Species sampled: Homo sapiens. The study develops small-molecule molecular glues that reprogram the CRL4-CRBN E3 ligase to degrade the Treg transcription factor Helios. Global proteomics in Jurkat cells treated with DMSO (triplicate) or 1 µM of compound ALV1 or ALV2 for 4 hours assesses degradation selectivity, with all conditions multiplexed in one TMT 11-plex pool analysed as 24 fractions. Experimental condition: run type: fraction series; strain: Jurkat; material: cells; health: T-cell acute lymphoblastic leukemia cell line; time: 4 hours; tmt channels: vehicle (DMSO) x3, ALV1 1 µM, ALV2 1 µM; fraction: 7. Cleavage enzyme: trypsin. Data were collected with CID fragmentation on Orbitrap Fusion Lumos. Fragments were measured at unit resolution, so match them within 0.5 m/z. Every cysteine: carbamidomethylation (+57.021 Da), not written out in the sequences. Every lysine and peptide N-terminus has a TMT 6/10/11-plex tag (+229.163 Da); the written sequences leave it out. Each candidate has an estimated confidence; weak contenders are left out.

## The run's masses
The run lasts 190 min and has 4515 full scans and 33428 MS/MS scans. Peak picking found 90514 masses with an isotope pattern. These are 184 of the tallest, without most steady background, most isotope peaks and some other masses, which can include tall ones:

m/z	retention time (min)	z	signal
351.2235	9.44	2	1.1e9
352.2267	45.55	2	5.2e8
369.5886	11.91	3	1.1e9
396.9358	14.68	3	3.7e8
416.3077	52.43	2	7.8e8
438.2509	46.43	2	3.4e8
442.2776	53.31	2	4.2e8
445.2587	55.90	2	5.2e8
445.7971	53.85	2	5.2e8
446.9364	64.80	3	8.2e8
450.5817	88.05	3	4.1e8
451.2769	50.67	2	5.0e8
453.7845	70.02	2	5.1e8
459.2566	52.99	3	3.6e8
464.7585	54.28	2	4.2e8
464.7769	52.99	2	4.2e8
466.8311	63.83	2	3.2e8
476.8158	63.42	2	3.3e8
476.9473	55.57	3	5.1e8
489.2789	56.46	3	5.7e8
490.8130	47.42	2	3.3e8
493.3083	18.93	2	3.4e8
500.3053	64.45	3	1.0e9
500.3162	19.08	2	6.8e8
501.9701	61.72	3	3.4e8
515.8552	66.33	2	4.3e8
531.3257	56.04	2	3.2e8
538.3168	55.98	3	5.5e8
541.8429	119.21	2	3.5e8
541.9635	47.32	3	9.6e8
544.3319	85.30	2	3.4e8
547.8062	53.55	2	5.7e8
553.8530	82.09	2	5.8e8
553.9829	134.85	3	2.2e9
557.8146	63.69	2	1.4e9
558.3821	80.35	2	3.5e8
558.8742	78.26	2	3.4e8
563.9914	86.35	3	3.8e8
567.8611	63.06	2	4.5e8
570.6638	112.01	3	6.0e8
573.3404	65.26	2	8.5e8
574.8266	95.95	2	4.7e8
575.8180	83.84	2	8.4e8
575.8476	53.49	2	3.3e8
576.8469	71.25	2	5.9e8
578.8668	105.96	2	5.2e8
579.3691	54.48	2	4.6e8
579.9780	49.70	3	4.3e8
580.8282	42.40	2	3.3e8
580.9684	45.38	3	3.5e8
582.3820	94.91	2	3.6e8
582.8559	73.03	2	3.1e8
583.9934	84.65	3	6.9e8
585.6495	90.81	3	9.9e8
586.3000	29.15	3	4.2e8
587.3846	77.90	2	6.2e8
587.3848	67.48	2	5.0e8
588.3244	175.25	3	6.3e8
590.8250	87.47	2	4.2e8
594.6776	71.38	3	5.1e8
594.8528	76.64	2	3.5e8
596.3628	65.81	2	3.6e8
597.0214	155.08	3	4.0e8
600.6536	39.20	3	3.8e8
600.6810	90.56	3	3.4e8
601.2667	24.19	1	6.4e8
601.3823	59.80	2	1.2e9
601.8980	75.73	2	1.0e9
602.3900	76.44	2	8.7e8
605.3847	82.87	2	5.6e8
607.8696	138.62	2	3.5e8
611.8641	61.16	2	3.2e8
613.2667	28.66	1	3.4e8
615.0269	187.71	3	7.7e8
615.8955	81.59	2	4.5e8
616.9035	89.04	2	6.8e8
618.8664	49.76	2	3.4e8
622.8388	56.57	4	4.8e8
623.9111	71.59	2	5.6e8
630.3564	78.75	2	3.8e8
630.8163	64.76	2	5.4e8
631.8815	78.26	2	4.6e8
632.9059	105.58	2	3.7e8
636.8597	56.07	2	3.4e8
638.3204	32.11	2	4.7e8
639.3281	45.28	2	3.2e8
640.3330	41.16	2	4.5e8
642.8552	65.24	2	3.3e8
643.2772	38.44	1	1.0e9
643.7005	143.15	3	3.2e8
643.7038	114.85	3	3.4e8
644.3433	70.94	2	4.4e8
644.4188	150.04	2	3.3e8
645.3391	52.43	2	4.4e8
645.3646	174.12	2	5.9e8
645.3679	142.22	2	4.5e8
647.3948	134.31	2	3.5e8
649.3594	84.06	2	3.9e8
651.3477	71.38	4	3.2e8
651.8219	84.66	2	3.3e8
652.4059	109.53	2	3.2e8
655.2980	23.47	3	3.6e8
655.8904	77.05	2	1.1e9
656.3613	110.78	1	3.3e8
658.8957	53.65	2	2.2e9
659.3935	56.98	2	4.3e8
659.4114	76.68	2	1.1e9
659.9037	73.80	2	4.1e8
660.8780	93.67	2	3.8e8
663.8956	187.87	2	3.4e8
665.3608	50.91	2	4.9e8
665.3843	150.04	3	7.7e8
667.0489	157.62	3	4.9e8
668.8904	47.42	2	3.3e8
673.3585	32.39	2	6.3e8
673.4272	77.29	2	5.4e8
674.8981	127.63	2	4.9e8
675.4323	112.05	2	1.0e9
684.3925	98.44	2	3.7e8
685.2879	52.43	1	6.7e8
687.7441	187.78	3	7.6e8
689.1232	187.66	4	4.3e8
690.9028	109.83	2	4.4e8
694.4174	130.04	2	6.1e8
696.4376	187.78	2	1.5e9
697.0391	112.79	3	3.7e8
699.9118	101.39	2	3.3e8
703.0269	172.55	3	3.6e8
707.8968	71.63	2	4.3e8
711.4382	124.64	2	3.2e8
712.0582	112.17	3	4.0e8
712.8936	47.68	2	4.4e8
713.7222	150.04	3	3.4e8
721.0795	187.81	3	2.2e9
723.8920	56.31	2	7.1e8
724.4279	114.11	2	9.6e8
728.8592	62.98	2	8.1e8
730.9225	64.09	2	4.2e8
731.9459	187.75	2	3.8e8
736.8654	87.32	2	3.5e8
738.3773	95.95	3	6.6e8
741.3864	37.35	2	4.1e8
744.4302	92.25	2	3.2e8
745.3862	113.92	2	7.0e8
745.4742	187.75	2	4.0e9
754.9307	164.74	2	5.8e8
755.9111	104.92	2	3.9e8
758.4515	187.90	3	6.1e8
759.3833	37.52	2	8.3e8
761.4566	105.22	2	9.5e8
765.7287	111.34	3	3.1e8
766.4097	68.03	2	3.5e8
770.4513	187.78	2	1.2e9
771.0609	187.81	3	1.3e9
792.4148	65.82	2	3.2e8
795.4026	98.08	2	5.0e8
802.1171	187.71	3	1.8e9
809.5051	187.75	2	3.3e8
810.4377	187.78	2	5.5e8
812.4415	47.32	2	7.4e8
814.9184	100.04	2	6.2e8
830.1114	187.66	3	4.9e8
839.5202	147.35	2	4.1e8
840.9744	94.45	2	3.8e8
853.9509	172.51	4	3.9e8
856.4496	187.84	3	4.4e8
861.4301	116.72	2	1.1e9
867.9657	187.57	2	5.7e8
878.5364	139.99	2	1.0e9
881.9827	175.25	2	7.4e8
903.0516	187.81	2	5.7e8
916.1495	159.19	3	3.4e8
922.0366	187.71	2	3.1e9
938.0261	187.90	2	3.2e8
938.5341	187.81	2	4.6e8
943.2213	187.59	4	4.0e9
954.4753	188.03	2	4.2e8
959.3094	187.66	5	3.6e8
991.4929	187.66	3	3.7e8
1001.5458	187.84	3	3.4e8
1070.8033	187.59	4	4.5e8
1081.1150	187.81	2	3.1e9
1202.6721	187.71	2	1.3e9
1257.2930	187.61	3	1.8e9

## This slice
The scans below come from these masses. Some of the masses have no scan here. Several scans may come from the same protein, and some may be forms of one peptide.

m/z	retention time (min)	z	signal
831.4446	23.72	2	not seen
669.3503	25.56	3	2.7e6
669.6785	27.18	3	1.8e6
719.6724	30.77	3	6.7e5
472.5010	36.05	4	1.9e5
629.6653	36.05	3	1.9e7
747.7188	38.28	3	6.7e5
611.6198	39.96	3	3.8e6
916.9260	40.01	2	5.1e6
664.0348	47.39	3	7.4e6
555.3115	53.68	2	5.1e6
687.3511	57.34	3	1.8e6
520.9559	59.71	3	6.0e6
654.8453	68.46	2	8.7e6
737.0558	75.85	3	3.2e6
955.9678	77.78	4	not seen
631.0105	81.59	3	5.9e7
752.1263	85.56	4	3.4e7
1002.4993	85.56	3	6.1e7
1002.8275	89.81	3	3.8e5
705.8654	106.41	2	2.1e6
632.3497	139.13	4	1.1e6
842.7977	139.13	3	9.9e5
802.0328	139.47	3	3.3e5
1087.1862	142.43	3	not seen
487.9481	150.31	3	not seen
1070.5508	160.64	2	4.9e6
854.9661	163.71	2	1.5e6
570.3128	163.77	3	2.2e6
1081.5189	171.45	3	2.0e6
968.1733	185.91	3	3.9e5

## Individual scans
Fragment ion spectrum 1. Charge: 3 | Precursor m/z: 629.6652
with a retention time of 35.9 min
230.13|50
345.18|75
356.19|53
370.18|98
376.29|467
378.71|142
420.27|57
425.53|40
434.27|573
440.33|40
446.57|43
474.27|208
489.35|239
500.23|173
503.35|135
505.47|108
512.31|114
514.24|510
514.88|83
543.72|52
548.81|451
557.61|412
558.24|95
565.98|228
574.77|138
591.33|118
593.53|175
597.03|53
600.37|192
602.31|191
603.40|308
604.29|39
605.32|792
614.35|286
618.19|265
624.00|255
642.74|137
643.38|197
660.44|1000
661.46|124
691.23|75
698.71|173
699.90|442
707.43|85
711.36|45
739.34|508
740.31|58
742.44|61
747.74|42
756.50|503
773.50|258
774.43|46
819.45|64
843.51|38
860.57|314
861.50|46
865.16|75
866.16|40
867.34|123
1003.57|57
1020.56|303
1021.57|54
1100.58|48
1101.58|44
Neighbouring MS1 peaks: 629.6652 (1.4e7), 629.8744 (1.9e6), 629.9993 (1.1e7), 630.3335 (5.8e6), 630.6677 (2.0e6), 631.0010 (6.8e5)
Peak annotations:
376.29	y1 +K
489.35	y2 +L
603.40	y3 +N
660.44	y4 +G
773.50	y5 +L
860.57	y6 +S
1020.56	y7 +C
574.77	y8++ +Q
707.43	y10++ +QH
345.18	b1 +D
474.27	b2 +E
602.31	b3 +Q
739.34	b4 +H
370.18	b4++
867.34	b5 +Q
434.27	b5++
514.24	b6++ +C
557.61	b7++ +S
614.35	b8++ +L
642.74	b9++ +G
699.90	b10++ +N
756.50	b11++ +L
843.51	y6-NH3
1003.57	y7-NH3
565.98	y8-H2O++
505.47	b6-H2O++
548.81	b7-H2O++
605.32	b8-H2O++
711.36	a4
643.38	y9++ or y4-NH3
624.00	p-H2O+++
604.29	y3 13C
661.46	y4 13C
740.31	b4 13C
774.43	y5 13C
861.50	y6 13C
1021.57	y7 13C
Match: DEQHQCSLGNLK - 99%

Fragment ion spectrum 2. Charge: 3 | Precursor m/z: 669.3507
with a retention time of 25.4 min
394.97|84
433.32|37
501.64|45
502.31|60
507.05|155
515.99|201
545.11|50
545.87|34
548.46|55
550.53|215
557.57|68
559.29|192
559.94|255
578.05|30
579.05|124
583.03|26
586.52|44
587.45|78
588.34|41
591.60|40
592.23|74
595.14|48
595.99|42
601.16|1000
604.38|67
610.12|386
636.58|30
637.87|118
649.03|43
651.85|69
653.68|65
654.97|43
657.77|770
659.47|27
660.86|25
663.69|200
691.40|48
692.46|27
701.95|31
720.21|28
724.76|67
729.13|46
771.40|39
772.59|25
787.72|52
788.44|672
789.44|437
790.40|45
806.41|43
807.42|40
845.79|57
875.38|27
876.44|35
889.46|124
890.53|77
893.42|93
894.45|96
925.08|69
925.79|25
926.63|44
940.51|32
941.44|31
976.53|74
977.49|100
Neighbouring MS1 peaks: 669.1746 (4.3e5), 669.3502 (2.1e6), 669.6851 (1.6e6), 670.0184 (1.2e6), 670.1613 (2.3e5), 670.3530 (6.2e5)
Peak annotations:
433.32	y2 +GK
604.38	y4 +GN
691.40	y5 +S
788.44	y6 +P
889.46	y7 +T
976.53	y8 +S
601.16	y10++ +SH
659.47	b5
806.41	b6 +F
893.42	b7 +S
515.99	b8++ +H
559.29	b9++ +S
610.12	b10++ +T
507.05	b8-H2O++
550.53	b9-H2O++
394.97	y6++ or y10-H2O+++
663.69	p-H2O+++
692.46	y5 13C
789.44	y6 13C
890.53	y7 13C
Match: SPASSFSHSTPSGNGK - 99%

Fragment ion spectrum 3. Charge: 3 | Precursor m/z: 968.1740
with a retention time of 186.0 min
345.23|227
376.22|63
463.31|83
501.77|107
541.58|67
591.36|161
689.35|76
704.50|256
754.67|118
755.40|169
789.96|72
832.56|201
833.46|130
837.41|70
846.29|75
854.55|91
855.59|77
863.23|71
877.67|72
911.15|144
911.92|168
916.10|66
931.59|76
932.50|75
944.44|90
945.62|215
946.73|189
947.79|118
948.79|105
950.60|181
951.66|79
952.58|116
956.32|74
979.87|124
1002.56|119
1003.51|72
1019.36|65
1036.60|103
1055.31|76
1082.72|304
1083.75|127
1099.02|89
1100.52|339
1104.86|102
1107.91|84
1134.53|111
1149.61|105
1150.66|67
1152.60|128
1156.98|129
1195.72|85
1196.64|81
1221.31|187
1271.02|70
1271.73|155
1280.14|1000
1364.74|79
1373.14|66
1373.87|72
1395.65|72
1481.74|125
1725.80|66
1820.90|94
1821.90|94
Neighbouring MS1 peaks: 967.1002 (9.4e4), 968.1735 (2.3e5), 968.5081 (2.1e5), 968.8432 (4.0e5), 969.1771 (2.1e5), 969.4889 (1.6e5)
Peak annotations:
376.22	y1 +K
463.31	y2 +S
591.36	y3 +Q
704.50	y4 +L
832.56	y5 +Q
945.62	y6 +L
1082.72	y7 +H
1195.72	y8 +L
877.67	y13++
1107.91	y18++
1280.14	y21++ +WSA
345.23	b1 +N(+0.98)
689.35	b4 +WSA
931.59	b7 +AGN
1002.56	b8 +A
501.77	b8++
1149.61	b9 +F
854.55	b14++
1820.90	b15 +L
911.15	b15++
979.87	b16++ +H
1100.52	b18++ +LQ
1156.98	b19++ +L
833.46	y5 13C
1003.51	b8 13C
1083.75	y7 13C
1150.66	b9 13C
1196.64	y8 13C
1821.90	b15 13C
Match: N(+0.98)WSAAGNAFCQAAQLHLQLQSK - 90%

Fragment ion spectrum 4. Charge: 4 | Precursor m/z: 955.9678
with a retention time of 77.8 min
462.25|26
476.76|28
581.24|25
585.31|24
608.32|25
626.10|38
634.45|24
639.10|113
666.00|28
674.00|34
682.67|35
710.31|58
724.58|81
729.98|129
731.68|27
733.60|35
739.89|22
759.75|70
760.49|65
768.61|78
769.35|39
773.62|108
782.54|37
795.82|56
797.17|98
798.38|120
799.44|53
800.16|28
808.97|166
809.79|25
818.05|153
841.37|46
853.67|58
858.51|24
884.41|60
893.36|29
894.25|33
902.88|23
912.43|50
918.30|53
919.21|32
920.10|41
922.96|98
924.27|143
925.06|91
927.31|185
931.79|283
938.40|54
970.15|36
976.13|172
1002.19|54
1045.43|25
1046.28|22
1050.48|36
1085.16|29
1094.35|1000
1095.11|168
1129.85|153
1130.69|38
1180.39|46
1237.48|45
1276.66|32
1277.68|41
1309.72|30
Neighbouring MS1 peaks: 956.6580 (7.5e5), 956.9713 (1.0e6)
Peak annotations:
634.45	y3 +EEK
1276.66	y7
639.10	y7++
797.17	y11++
1094.35	y17++
729.98	y17+++
1129.85	y18++ +A
976.13	y26+++
585.31	b3 +SHM
1050.48	b8
818.05	b15++
798.38	b6-H3PO4
476.76	b8-H3PO4++
808.97	b15-H2O++
931.79	p-H3PO4++++
799.44	b6-H3PO4 13C
Match: SHMSGS(+79.97)PGPGGSNTAPSTPVIGGSDKPGMEEK - 70%; SHMS(+79.97)GSPGPGGSNTAPSTPVIGGSDKPGMEEK - 20%

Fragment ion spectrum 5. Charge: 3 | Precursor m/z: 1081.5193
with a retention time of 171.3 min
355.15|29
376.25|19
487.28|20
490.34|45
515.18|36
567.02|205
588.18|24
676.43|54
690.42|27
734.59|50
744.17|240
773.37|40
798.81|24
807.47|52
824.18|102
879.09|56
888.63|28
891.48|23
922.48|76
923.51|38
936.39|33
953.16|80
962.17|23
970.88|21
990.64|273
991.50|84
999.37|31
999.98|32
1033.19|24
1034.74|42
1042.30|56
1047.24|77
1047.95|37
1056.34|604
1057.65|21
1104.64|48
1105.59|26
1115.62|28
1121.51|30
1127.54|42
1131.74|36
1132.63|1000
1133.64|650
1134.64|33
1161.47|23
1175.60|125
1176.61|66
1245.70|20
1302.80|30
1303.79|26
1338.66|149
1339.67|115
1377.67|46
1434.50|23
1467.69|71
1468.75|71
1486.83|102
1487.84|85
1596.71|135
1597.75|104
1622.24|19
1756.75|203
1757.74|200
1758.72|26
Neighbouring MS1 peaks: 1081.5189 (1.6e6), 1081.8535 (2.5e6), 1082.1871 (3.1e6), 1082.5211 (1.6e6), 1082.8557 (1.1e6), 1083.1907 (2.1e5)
Peak annotations:
376.25	y1 +K
490.34	y2 +N
676.43	y3 +W
807.47	y4 +M
922.48	y5 +D
1132.63	y7 +PI
567.02	y7++
1245.70	y8 +I
1302.80	y9 +G
1486.83	y11 +PS
744.17	y11++
824.18	y12++ +C
888.63	y13++ +E
953.16	y14++ +E
1034.74	y15++ +Y
690.42	b4
891.48	b6 +SN
1175.60	b9 +VNA
1338.66	b10 +Y
1467.69	b11 +E
1596.71	b12 +E
798.81	b12++
1756.75	b13 +C
879.09	b13++
970.88	b15++ +PS
999.37	b16++ +G
1056.34	b17++ +I
1115.62	y7-NH3
990.64	b16-H2O++ or b7
923.51	y5 13C
1133.64	y7 13C
1303.79	y9 13C
1339.67	b10 13C
1487.84	y11 13C
1597.75	b12 13C
1757.74	b13 13C
Match: TETESNVNAYEECPSGIPIDMWNK - 99%

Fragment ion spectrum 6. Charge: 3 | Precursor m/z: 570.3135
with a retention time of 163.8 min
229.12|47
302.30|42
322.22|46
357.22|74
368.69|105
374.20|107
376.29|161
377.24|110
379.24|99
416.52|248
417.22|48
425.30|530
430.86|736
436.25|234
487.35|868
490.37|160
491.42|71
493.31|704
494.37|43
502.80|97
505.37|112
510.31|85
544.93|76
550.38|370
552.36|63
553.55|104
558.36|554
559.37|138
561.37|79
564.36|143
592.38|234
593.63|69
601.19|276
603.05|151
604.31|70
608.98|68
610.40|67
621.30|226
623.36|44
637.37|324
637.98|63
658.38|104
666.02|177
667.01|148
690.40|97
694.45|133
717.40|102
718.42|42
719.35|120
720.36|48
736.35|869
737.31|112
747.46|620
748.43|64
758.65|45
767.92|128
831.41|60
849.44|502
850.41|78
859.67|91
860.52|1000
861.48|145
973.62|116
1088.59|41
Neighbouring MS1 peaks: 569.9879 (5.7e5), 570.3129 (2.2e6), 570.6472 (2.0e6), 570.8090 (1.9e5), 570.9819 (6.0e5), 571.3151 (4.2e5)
Peak annotations:
322.22	y2 +FR
379.24	y3 +G
436.25	y4 +G
493.31	y5 +G
621.30	y6 +Q
736.35	y7 +D
368.69	y7++
849.44	y8 +I
425.30	y8++
510.31	y10++ +GI
610.40	y12++ +AE
490.37	b2 +FI
561.37	b3 +A
690.40	b4 +E
747.46	b5 +G
374.20	b5++
860.52	b6 +I
430.86	b6++
973.62	b7 +I
487.35	b7++
1088.59	b8 +D
544.93	b8++
608.98	b9++ +Q
637.37	b10++ +G
666.02	b11++ +G
694.45	b12++ +G
767.92	b13++ +F
604.31	y6-NH3
831.41	y8-H2O
719.35	y7-NH3 or a5
564.36	p-H2O+++
491.42	b2 13C
494.37	y5 13C
737.31	y7 13C
748.43	b5 13C
850.41	y8 13C
861.48	b6 13C
Match: FIAEGIIDQGGGFR - 99%

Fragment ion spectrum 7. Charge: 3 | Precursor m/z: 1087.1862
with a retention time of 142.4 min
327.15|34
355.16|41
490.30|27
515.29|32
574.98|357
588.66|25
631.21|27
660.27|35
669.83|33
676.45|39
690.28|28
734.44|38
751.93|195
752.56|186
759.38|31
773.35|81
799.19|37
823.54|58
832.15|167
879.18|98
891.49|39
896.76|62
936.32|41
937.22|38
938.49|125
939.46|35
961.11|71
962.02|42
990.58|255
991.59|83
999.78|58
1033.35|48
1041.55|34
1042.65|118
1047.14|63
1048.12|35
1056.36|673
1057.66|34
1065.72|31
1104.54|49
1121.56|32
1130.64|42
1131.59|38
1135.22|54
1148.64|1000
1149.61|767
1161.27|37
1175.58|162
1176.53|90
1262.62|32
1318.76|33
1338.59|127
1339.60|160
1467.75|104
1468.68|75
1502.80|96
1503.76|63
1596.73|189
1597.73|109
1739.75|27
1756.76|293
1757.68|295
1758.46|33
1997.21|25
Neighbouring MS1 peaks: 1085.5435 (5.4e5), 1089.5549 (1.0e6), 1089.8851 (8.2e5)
Peak annotations:
490.30	y2 +NK
676.45	y3 +W
823.54	y4 +M(+15.99)
938.49	y5 +D
1148.64	y7 +PI
574.98	y7++
1318.76	y9 +GI
1502.80	y11 +PS
751.93	y11++
832.15	y12++ +C
961.11	y14++ +EE
1042.65	y15++ +Y
1135.22	y17++ +NA
690.28	b4
891.49	b6 +SN
1104.54	b8 +VN
1175.58	b9 +A
1338.59	b10 +Y
669.83	b10++
1467.75	b11 +E
1596.73	b12 +E
1756.76	b13 +C
879.18	b13++
1056.36	b17++
1161.27	b19++ +PI
1130.64	y7-H2O
759.38	b5-H2O
1739.75	b13-NH3
1047.14	b17-H2O++
990.58	b7 or b16-H2O++
939.46	y5 13C
1149.61	y7 13C
1176.53	b9 13C
1468.68	b11 13C
1503.76	y11 13C
1597.73	b12 13C
1757.68	b13 13C
Match: TETESNVNAYEECPSGIPIDM(+15.99)WNK isolated at M+1 - 99%

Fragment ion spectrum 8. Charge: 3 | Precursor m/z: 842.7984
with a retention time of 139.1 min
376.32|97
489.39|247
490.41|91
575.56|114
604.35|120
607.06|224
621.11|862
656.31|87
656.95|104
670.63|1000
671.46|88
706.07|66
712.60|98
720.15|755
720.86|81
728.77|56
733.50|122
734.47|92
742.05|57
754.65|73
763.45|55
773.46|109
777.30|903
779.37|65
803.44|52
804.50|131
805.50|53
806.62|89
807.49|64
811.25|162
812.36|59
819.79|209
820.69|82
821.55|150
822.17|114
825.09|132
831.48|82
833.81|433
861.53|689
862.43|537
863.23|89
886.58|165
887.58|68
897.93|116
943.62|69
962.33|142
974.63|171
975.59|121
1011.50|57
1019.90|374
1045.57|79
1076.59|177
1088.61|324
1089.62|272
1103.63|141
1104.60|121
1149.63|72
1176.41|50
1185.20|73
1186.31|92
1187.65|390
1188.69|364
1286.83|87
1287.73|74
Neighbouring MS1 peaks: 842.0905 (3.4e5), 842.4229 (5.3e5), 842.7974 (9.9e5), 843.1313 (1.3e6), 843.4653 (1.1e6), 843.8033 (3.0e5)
Peak annotations:
376.32	y1 +K
489.39	y2 +L
604.35	y3 +D
733.50	y4 +E
804.50	y5 +A
861.53	y6 +G
974.63	y7 +I
1088.61	y8 +N
1187.65	y9 +V
1286.83	y10 +V
712.60	y11++ +H
728.77	y19+++
773.46	b6
886.58	b7 +I
943.62	b8 +G
1103.63	b9 +C
621.11	b10++ +H
670.63	b11++ +V
720.15	b12++ +V
777.30	b13++ +N
833.81	b14++ +I
897.93	b16++ +GA
962.33	b17++ +E
1019.90	b18++ +D
490.41	y2 13C
805.50	y5 13C
887.58	b7 13C
975.59	y7 13C
1089.62	y8 13C
1104.60	b9 13C
1188.69	y9 13C
1287.73	y10 13C
Match: LNSASAIGCHVVNIGAEDLK - 99%

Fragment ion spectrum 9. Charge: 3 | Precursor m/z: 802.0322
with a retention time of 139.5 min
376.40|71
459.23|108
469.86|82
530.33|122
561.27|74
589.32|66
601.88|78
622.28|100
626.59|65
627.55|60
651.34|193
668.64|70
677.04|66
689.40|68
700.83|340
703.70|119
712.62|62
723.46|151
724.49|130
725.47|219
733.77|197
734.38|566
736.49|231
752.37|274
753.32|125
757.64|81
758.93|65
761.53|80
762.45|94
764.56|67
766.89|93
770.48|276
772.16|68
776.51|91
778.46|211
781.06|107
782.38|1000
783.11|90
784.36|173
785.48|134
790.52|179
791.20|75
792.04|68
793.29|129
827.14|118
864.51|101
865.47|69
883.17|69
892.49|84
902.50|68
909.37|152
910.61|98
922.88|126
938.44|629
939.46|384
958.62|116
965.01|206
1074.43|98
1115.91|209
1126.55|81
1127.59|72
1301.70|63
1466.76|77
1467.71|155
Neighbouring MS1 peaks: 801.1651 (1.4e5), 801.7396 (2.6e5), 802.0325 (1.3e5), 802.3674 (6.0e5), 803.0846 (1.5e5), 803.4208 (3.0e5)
Peak annotations:
459.23	y4
622.28	y5 +Y
723.46	y6 +T
909.37	y7 +W
1126.55	y9 +GC
1466.76	y12 +PDQ
733.77	y12++
827.14	y13++ +W
589.32	b3 +CAQ
752.37	b4 +Y
938.44	b5 +W
469.86	b5++
668.64	b9++
1115.91	b16++
561.27	a3
753.32	b4 13C
939.46	b5 13C
1127.59	y9 13C
Match: CAQYWPDQGCWTYGNIR - 99%

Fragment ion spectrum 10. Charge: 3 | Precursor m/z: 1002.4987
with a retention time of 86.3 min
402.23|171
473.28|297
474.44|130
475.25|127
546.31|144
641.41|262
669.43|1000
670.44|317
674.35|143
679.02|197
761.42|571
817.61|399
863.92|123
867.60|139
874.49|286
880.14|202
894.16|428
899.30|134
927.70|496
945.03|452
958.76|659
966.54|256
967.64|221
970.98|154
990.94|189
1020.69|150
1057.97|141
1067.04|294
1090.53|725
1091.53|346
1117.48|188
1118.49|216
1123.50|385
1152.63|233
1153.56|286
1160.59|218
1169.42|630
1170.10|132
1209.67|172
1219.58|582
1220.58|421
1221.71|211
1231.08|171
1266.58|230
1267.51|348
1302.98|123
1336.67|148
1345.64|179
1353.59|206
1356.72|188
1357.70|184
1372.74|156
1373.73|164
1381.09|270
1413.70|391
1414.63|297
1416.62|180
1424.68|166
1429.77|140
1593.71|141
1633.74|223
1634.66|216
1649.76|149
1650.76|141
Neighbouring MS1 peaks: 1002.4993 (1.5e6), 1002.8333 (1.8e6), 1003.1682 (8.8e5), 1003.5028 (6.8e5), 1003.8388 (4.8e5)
Peak annotations:
475.25	y5
546.31	y6 +A
674.35	y7 +Q
761.42	y8 +S
874.49	y9 +L
1090.53	y11 +SE
1219.58	y12 +E
1356.72	y13 +H
679.02	y13++
1413.70	y14 +G
1633.74	y16 +GY
817.61	y16++
899.30	y17++ +Y
927.70	y18++ +G
1020.69	y20++ +GE
1169.42	y23++ +PTV
1267.51	y25++ +PV
1302.98	y26++ +A
1353.59	y27++ +T
402.23	b2 +AT
473.28	b3 +A
669.43	b5 +PV
867.60	b7 +PT
966.54	b8 +V
1152.63	b10 +GE
1209.67	b11 +G
1372.74	b12 +Y
1429.77	b13 +G
1649.76	b15 +YG
894.16	b16++ +H
958.76	b17++ +E
1123.50	b20++ +SEL
1231.08	b22++ +SQ
1266.58	b23++ +A
1345.64	b25++ +SA
1381.09	b26++ +A
1416.62	b27++ +A
641.41	a5
474.44	b3 13C
670.44	b5 13C
1091.53	y11 13C
1220.58	y12 13C
1357.70	y13 13C
1373.73	b12 13C
1414.63	y14 13C
1634.66	y16 13C
1650.76	b15 13C
Match: ATAPVPTVGEGYGYGHESELSQASAAAR - 99%

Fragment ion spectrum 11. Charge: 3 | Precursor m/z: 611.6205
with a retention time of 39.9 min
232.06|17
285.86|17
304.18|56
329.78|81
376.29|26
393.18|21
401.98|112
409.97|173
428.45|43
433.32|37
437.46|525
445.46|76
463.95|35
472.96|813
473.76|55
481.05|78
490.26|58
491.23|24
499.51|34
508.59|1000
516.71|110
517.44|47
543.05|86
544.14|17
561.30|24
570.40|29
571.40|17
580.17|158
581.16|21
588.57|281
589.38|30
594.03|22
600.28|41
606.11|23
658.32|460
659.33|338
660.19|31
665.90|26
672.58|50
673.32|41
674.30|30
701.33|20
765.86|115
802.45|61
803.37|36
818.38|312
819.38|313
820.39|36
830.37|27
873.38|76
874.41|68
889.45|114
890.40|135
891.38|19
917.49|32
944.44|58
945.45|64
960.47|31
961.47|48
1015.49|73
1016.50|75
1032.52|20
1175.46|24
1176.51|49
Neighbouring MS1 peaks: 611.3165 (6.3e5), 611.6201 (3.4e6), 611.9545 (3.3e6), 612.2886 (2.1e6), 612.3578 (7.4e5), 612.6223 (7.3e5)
Peak annotations:
304.18	y2 +ER
490.26	y3 +W
561.30	y4 +A
658.32	y5 +P
329.78	y5++
818.38	y6 +C
409.97	y6++
889.45	y7 +A
960.47	y8 +A
516.71	y9++ +A
673.32	b4
802.45	b5 +E
401.98	b5++
873.38	b6 +A
437.46	b6++
944.44	b7 +A
472.96	b7++
1015.49	b8 +A
508.59	b8++
1175.46	b9 +C
588.57	b9++
491.23	y3 13C
803.37	b5 13C
Match: AENEEAAACPAWER - 99%

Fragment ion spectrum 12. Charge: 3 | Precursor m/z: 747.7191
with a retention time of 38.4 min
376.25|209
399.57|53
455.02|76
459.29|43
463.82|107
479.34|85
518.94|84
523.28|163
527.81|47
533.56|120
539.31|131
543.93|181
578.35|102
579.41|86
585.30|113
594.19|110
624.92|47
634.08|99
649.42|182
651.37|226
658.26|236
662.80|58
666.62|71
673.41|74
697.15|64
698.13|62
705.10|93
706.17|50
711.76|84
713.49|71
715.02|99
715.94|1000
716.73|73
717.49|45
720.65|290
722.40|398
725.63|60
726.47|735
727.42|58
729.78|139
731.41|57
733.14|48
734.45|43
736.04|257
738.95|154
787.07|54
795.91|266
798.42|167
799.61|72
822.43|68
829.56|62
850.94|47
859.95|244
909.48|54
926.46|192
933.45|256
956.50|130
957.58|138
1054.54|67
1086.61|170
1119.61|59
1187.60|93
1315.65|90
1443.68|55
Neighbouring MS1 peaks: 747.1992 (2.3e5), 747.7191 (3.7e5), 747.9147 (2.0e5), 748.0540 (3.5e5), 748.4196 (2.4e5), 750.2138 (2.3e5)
Peak annotations:
376.25	y1 +K
523.28	y2 +M(+15.99)
651.37	y3 +Q
798.42	y4 +M(+15.99)
926.46	y5 +Q
463.82	y5++
1054.54	y6 +Q
527.81	y6++
578.35	y7++ +T
829.56	b5
957.58	b6 +Q
479.34	b6++
1086.61	b7 +E
543.93	b7++
1187.60	b8 +T
594.19	b8++
1315.65	b9 +Q
658.26	b9++
1443.68	b10 +Q
722.40	b10++
795.91	b11++ +M(+15.99)
859.95	b12++ +Q
933.45	b13++ +M(+15.99)
909.48	y5-NH3
585.30	b8-H2O++
713.49	b10-H2O++
787.07	b11-H2O++
850.94	b12-H2O++
649.42	b9-H2O++ or b4-NH3
799.61	y4 13C
Match: IHVSYQETQQM(+15.99)QM(+15.99)K - 99%

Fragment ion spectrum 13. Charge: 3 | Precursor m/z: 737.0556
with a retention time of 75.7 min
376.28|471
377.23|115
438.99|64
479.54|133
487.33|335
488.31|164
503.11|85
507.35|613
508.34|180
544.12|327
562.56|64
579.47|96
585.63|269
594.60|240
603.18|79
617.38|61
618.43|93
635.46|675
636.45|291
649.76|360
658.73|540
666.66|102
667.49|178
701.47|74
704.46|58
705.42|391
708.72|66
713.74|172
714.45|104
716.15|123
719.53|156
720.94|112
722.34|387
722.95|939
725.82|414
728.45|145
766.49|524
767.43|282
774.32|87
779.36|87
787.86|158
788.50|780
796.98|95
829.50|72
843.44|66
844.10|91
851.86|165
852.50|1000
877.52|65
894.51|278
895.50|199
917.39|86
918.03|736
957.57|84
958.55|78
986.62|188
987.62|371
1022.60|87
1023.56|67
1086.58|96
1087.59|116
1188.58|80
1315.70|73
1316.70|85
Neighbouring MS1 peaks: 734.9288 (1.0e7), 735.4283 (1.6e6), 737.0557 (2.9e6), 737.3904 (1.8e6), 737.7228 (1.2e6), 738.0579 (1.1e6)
Compared with scan 12, the neutral mass is about 31.99 Da lighter. Recurring here: that scan's b6++, b7, b7++, b8++, b9, b9++, b10++ and y1. Moved by the same mass, divided by the ion's charge: that scan's b13++ to 917.39, y4 to 766.49, y5 to 894.51, y6 to 1022.60, y7++ to 562.56.
Peak annotations:
376.28	y1 +K
507.35	y2 +M
635.46	y3 +Q
766.49	y4 +M
894.51	y5 +Q
1022.60	y6 +Q
562.56	y7++ +T
579.47	b3 +IHV
829.50	b5 +SY
957.57	b6 +Q
479.54	b6++
1086.58	b7 +E
544.12	b7++
594.60	b8++ +T
1315.70	b9 +Q
658.73	b9++
722.34	b10++ +Q
787.86	b11++ +M
851.86	b12++ +Q
917.39	b13++ +M
617.38	y3-H2O
877.52	y5-NH3
377.23	y1 13C
508.34	y2 13C
636.45	y3 13C
767.43	y4 13C
895.50	y5 13C
1023.56	y6 13C
Match: IHVSYQETQQMQMK - 99%

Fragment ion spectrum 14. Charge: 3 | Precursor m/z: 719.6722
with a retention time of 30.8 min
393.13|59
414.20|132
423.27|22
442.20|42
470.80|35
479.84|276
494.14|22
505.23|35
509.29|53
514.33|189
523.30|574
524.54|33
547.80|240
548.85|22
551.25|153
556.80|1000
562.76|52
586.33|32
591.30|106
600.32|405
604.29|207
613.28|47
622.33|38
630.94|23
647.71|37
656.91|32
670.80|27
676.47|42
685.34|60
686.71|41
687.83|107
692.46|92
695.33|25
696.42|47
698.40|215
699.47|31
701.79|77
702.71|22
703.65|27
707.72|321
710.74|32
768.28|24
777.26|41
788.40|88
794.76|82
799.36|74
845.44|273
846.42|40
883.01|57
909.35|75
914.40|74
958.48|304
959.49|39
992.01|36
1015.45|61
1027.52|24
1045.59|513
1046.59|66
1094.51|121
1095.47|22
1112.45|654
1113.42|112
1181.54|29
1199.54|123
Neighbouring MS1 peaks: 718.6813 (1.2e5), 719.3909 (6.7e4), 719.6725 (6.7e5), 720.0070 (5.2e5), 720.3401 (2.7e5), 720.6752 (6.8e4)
Peak annotations:
393.13	y3 +AM(+15.99)R
551.25	y5 +GT
698.40	y6 +M(+15.99)
799.36	y7 +T
914.40	y8 +D
1015.45	y9 +T
1112.45	y10 +P
556.80	y10++
1199.54	y11 +S
600.32	y11++
656.91	y12++ +L
685.34	y13++ +G
777.26	y15++ +PS
604.29	b4
788.40	b6 +PS
845.44	b7 +G
958.48	b8 +L
479.84	b8++
1045.59	b9 +S
523.30	b9++
622.33	b11++ +PT
883.01	b16++
992.01	b18++ +AM(+15.99)
1094.51	y10-H2O
547.80	y10-H2O++
1181.54	y11-H2O
591.30	y11-H2O++
586.33	b4-H2O
1027.52	b9-H2O
514.33	b9-H2O++
699.47	y6 13C
846.42	b7 13C
959.49	b8 13C
1046.59	b9 13C
1113.42	y10 13C
Match: ASDTPSGLSPTDTM(+15.99)GTAM(+15.99)R - 99%

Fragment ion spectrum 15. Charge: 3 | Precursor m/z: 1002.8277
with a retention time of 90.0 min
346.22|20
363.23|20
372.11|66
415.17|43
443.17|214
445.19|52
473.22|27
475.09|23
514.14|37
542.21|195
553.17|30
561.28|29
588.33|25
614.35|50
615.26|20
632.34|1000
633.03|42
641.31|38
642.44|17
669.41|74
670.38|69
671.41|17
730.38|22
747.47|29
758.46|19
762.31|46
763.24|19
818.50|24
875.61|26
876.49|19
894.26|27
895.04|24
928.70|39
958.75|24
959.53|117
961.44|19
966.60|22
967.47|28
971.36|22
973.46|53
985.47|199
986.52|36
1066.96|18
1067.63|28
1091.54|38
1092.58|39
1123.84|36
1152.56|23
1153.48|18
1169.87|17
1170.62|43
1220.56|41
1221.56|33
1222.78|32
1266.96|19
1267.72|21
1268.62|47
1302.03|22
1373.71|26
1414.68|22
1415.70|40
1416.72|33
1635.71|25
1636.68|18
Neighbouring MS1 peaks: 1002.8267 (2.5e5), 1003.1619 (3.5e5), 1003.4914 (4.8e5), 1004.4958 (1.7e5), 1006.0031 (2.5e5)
Relative to scan 10, the neutral mass is about 0.99 Da heavier. Recurring here: scan 10's b3, b5, b8, b10, b17++ and y25++.
Peak annotations:
762.31	y8
875.61	y9 +L
1091.54	y11 +SE
1220.56	y12 +E
1414.68	y14 +GH
1267.72	y25++
473.22	b3 +ATA
669.41	b5 +PV
966.60	b8 +PTV
1152.56	b10 +GE
958.75	b17++
542.21	a4
763.24	y8 13C
876.49	y9 13C
1153.48	b10 13C
1221.56	y12 13C
Match: ATAPVPTVGEGYGYGHESELSQ(+0.98)ASAAAR - 85%

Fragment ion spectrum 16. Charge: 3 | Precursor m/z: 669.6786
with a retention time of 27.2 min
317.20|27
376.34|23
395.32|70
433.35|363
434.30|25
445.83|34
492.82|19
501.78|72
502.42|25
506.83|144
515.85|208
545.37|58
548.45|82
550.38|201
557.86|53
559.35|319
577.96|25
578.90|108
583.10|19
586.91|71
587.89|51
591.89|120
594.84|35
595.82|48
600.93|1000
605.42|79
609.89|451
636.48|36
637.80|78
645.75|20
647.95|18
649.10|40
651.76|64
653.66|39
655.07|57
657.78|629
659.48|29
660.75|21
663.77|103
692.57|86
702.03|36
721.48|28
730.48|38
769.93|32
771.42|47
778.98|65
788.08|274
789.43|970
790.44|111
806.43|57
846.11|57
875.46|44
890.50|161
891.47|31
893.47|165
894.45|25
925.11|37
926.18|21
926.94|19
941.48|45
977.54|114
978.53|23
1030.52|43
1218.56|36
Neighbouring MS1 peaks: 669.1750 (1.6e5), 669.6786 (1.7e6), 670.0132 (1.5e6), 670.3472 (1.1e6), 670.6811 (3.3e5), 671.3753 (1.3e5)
Compared with scan 2, the neutral mass is about 0.98 Da heavier. Shared peaks include that scan's b5, b6, b7, b8++, b9++, b10++ and y2.
Peak annotations:
376.34	y1 +K
433.35	y2 +G
548.45	y3 +N(+0.98)
605.42	y4 +G
789.43	y6 +PS
890.50	y7 +T
445.83	y7++
977.54	y8 +S
557.86	y9++ +H
846.11	y15++
317.20	b1 +S
659.48	b5
806.43	b6 +F
893.47	b7 +S
1030.52	b8 +H
515.85	b8++
559.35	b9++ +S
1218.56	b10 +T
609.89	b10++
702.03	b12++ +PS
730.48	b13++ +G
788.08	b14++ +N(+0.98)
771.42	y6-H2O
875.46	b7-H2O
506.83	b8-H2O++
550.38	b9-H2O++
600.93	b10-H2O++ or y10++
663.77	p-H2O+++
434.30	y2 13C
790.44	y6 13C
891.47	y7 13C
894.45	b7 13C
978.53	y8 13C
Match: SPASSFSHSTPSGN(+0.98)GK - 99%

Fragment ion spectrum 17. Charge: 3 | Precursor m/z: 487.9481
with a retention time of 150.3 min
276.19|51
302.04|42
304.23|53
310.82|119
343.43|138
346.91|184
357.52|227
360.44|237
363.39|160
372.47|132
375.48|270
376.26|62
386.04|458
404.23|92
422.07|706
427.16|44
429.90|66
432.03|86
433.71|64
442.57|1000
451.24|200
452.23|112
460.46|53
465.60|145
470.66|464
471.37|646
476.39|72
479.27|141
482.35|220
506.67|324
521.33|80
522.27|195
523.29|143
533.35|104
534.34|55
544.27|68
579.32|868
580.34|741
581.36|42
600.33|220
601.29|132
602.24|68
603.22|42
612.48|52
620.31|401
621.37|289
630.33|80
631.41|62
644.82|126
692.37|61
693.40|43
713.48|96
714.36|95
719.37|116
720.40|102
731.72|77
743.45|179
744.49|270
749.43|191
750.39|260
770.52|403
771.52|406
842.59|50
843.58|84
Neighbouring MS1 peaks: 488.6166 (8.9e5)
Peak annotations:
304.23	y2 +ER
451.24	y3 +F
522.27	y4 +A
579.32	y5 +G
692.37	y6 +L
346.91	y6++
749.43	y7 +G
375.48	y7++
432.03	y8++ +I
343.43	b1 +L
471.37	b2 +Q
600.33	b3 +E
713.48	b4 +I
770.52	b5 +G
386.04	b5++
442.57	b6++ +L
470.66	b7++ +G
506.67	b8++ +A
Match: LQEIGLGAFER - 99%

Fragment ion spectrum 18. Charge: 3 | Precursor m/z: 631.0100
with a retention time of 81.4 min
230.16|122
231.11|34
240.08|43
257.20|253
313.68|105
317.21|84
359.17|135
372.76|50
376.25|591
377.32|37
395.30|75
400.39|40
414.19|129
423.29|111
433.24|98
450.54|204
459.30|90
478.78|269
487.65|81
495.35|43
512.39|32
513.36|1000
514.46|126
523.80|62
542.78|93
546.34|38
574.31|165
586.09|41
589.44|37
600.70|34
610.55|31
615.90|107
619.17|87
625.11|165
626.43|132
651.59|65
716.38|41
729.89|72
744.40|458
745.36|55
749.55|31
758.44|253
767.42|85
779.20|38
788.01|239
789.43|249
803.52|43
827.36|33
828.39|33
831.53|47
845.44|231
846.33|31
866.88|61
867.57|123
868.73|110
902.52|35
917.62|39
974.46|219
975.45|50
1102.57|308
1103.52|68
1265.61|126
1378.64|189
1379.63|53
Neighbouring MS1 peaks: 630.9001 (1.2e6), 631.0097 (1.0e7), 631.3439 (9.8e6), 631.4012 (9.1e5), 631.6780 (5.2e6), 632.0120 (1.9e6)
Peak annotations:
376.25	y1 +K
513.36	y2 +H
257.20	y2++
626.43	y3 +L
313.68	y3++
789.43	y4 +Y
395.30	y4++
917.62	y5 +Q
459.30	y5++
523.80	y6++ +E
788.01	y11++
317.21	b1 +S
744.40	b5
845.44	b6 +T
423.29	b6++
974.46	b7 +E
1102.57	b8 +Q
1265.61	b9 +Y
1378.64	b10 +L
758.44	b11++ +H
359.17	y1-NH3
495.35	y2-H2O
827.36	b6-H2O
478.78	b7-H2O++
542.78	b8-H2O++
749.55	b11-H2O++
546.34	a3
716.38	a5
414.19	b2 or b6-H2O++
574.31	b3 or y7++
625.11	p-H2O+++
377.32	y1 13C
514.46	y2 13C
745.36	b5 13C
846.33	b6 13C
975.45	b7 13C
1103.52	b8 13C
1379.63	b10 13C
Match: SPCGLTEQYLHK - 99%

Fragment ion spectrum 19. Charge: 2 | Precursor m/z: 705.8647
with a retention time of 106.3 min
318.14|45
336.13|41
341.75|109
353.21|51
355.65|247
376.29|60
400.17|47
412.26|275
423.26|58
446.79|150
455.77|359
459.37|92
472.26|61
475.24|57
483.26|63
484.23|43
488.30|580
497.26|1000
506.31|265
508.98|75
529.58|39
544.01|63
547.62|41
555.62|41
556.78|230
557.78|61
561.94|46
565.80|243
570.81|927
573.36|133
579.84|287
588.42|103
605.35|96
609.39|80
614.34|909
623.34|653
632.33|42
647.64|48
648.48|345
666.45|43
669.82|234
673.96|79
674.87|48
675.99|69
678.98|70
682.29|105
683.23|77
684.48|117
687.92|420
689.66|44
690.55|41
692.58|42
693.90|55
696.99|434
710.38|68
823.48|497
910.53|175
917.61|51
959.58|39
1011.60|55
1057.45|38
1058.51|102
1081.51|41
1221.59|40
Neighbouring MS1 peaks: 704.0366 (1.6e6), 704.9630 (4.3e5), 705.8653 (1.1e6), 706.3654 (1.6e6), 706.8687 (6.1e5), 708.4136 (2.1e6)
Peak annotations:
400.17	y3 +FSF
588.42	y5 +ST
472.26	b3 +GAN
573.36	b4 +T
710.38	b5 +H
355.65	b5++
823.48	b6 +L
412.26	b6++
910.53	b7 +S
455.77	b7++
1011.60	b8 +T
506.31	b8++
579.84	b9++ +F
623.34	b10++ +S
483.26	y4-H2O
696.99	p-H2O++
Match: GANTHLSTFSF - 99%

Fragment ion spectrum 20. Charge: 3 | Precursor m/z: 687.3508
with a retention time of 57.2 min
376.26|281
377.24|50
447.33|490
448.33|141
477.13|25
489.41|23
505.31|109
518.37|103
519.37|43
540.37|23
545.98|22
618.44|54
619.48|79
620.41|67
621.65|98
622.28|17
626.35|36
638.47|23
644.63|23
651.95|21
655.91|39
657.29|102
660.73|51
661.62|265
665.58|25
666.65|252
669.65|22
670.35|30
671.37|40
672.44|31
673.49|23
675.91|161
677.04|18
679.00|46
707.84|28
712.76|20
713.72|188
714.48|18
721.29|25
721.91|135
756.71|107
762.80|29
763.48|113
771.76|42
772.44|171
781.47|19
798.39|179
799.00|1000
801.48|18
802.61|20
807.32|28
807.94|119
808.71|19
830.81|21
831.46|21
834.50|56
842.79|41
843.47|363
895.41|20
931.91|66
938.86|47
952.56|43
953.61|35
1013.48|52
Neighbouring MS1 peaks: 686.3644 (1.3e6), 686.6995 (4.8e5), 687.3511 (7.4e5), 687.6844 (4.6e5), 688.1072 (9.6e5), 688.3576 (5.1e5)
Peak annotations:
376.26	y1 +K
447.33	y2 +A
518.37	y3 +A
619.48	y4 +T
638.47	b4
952.56	b8
621.65	b10++ +CE
798.39	b14-H2O++
377.24	y1 13C
448.33	y2 13C
519.37	y3 13C
Match: YSASSGGLCEEATAAK - 90%

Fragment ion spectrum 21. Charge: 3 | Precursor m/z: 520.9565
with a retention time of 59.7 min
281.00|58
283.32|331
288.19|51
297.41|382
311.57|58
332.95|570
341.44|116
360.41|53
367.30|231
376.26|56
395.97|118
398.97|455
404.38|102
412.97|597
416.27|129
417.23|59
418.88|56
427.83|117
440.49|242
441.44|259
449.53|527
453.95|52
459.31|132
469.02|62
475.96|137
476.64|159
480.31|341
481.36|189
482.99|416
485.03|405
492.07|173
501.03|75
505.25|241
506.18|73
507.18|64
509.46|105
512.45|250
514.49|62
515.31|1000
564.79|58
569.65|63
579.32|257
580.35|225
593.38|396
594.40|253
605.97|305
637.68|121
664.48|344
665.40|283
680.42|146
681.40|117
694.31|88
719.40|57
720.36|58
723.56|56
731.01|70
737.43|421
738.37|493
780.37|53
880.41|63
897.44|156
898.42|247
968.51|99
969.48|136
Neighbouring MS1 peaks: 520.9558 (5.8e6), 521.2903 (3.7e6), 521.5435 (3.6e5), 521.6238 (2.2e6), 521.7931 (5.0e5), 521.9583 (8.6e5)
Peak annotations:
288.19	y2 +LR
416.27	y3 +Q
579.32	y4 +Y
680.42	y5 +T
737.43	y6 +G
897.44	y7 +C
449.53	y7++
968.51	y8 +A
485.03	y8++
367.30	b1 +H
480.31	b2 +L
593.38	b3 +L
297.41	b3++
664.48	b4 +A
332.95	b4++
412.97	b5++ +C
441.44	b6++ +G
492.07	b7++ +T
637.68	b9++ +YQ
694.31	b10++ +L
719.40	y6-H2O
720.36	y6-NH3
880.41	y7-NH3
482.99	b7-H2O++
515.31	p-H2O+++
Match: HLLACGTYQLR - 99%

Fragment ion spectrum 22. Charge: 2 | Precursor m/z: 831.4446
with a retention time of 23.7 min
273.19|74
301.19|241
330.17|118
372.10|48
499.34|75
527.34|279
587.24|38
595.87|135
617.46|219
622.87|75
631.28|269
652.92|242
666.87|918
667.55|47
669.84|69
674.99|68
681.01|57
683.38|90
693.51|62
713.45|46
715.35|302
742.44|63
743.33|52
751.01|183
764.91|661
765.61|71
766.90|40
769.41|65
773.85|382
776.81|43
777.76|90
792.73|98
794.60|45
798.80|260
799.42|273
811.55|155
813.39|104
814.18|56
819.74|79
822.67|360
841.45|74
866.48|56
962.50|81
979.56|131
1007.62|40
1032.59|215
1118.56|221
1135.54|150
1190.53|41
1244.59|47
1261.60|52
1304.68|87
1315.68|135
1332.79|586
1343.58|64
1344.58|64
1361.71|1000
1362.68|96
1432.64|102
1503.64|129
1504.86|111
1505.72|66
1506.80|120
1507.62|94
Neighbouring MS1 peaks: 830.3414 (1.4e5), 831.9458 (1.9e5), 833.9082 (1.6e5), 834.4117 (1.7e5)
Peak annotations:
330.17	y3 +PVD
683.38	y7
1007.62	y10 +RPA
1135.54	y11 +Q
1361.71	y13 +PE
301.19	b1 +A
527.34	b3 +PE
811.55	b5 +QR
979.56	b7 +PA
1190.53	b9 +PN
595.87	b9++
1261.60	b10 +A
631.28	b10++
1332.79	b11 +A
666.87	b11++
715.35	b12++ +P
764.91	b13++ +V
1118.56	y11-NH3
962.50	b7-NH3
1244.59	b10-NH3
1315.68	b11-NH3
273.19	a1
499.34	a3
822.67	p-H2O++
1362.68	y13 13C
Match: APEQRPAPNAAPVD - 99%

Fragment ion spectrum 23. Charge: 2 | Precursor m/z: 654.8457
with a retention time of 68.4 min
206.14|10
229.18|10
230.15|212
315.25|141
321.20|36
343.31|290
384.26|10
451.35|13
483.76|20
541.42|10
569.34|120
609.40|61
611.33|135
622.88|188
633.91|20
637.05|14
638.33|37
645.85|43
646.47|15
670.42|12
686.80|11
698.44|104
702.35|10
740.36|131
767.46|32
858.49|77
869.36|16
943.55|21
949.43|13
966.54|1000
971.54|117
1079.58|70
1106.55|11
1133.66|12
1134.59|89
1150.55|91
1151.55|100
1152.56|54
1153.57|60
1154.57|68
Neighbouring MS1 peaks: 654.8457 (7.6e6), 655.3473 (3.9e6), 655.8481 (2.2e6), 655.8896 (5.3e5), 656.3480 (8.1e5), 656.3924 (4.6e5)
Peak annotations:
611.33	y4
740.36	y5 +E
966.54	y7 +PE
343.31	b1 +L
569.34	b3 +PE
698.44	b4 +E
858.49	b5 +C
971.54	b6 +I
1134.59	b7 +Y
321.20	y2-NH3
315.25	a1
541.42	a3
943.55	a6
645.85	p-H2O++
Match: LPEECIYR - 99%

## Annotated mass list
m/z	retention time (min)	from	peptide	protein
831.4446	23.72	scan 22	APEQRPAPNAAPVD	CDC73
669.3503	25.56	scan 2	SPASSFSHSTPSGNGK	MAP1A
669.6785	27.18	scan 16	SPASSFSHSTPSGN(+0.98)GK	MAP1A
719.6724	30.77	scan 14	ASDTPSGLSPTDTM(+15.99)GTAM(+15.99)R	RPAP1
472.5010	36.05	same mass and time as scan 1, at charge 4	DEQHQCSLGNLK	ESYT2
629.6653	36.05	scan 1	DEQHQCSLGNLK	ESYT2
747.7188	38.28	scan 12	IHVSYQETQQM(+15.99)QM(+15.99)K	KTN1
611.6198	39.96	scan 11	AENEEAAACPAWER	MAP1A
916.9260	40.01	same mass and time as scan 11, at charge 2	AENEEAAACPAWER	MAP1A
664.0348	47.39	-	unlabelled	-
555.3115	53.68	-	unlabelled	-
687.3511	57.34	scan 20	YSASSGGLCEEATAAK	MED13
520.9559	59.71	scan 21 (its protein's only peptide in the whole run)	HLLACGTYQLR	DPH7 (rests on one peptide)
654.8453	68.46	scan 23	LPEECIYR	MED13
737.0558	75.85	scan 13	IHVSYQETQQMQMK	KTN1
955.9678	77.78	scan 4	SHMSGS(+79.97)PGPGGSNTAPSTPVIGGSDKPGMEEK (site uncertain)	ESYT2
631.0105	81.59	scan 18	SPCGLTEQYLHK	MAP1A
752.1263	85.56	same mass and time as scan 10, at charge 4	ATAPVPTVGEGYGYGHESELSQASAAAR	RBM4
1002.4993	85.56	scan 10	ATAPVPTVGEGYGYGHESELSQASAAAR	RBM4
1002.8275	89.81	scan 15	ATAPVPTVGEGYGYGHESELSQ(+0.98)ASAAAR	RBM4
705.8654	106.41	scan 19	GANTHLSTFSF	ESYT2
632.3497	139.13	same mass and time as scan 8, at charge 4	LNSASAIGCHVVNIGAEDLK	LCP1
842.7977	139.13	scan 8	LNSASAIGCHVVNIGAEDLK	LCP1
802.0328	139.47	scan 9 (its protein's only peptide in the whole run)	CAQYWPDQGCWTYGNIR	PTPRA (rests on one peptide)
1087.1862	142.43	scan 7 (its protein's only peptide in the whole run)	TETESNVNAYEECPSGIPIDM(+15.99)WNK isolated at M+1	FAM204A (rests on one peptide)
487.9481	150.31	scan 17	LQEIGLGAFER	EML3
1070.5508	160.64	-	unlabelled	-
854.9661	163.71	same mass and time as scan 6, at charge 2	FIAEGIIDQGGGFR	HECTD3
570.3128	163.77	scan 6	FIAEGIIDQGGGFR	HECTD3
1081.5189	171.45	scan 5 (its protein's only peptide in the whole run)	TETESNVNAYEECPSGIPIDMWNK	FAM204A (rests on one peptide)
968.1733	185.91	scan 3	N(+0.98)WSAAGNAFCQAAQLHLQLQSK	NAPA

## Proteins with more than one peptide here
- Scans 1, 4 and 19: 3 peptides of Extended synaptotagmin-2 (ESYT2, A0FGR8). These scans cover residues 227-237, 606-617 and 688-719 of its 921 residues.
- Scans 2, 11, 16 and 18: 3 peptides of Microtubule-associated protein 1A (MAP1A, P78559). These scans cover residues 1172-1183, 1288-1303 and 2377-2390 of its 2803 residues.
- Scans 20 and 23: 2 peptides of Mediator of RNA polymerase II transcription subunit 13 (MED13, Q9UHV7). These scans cover residues 394-409 and 933-940 of its 2174 residues.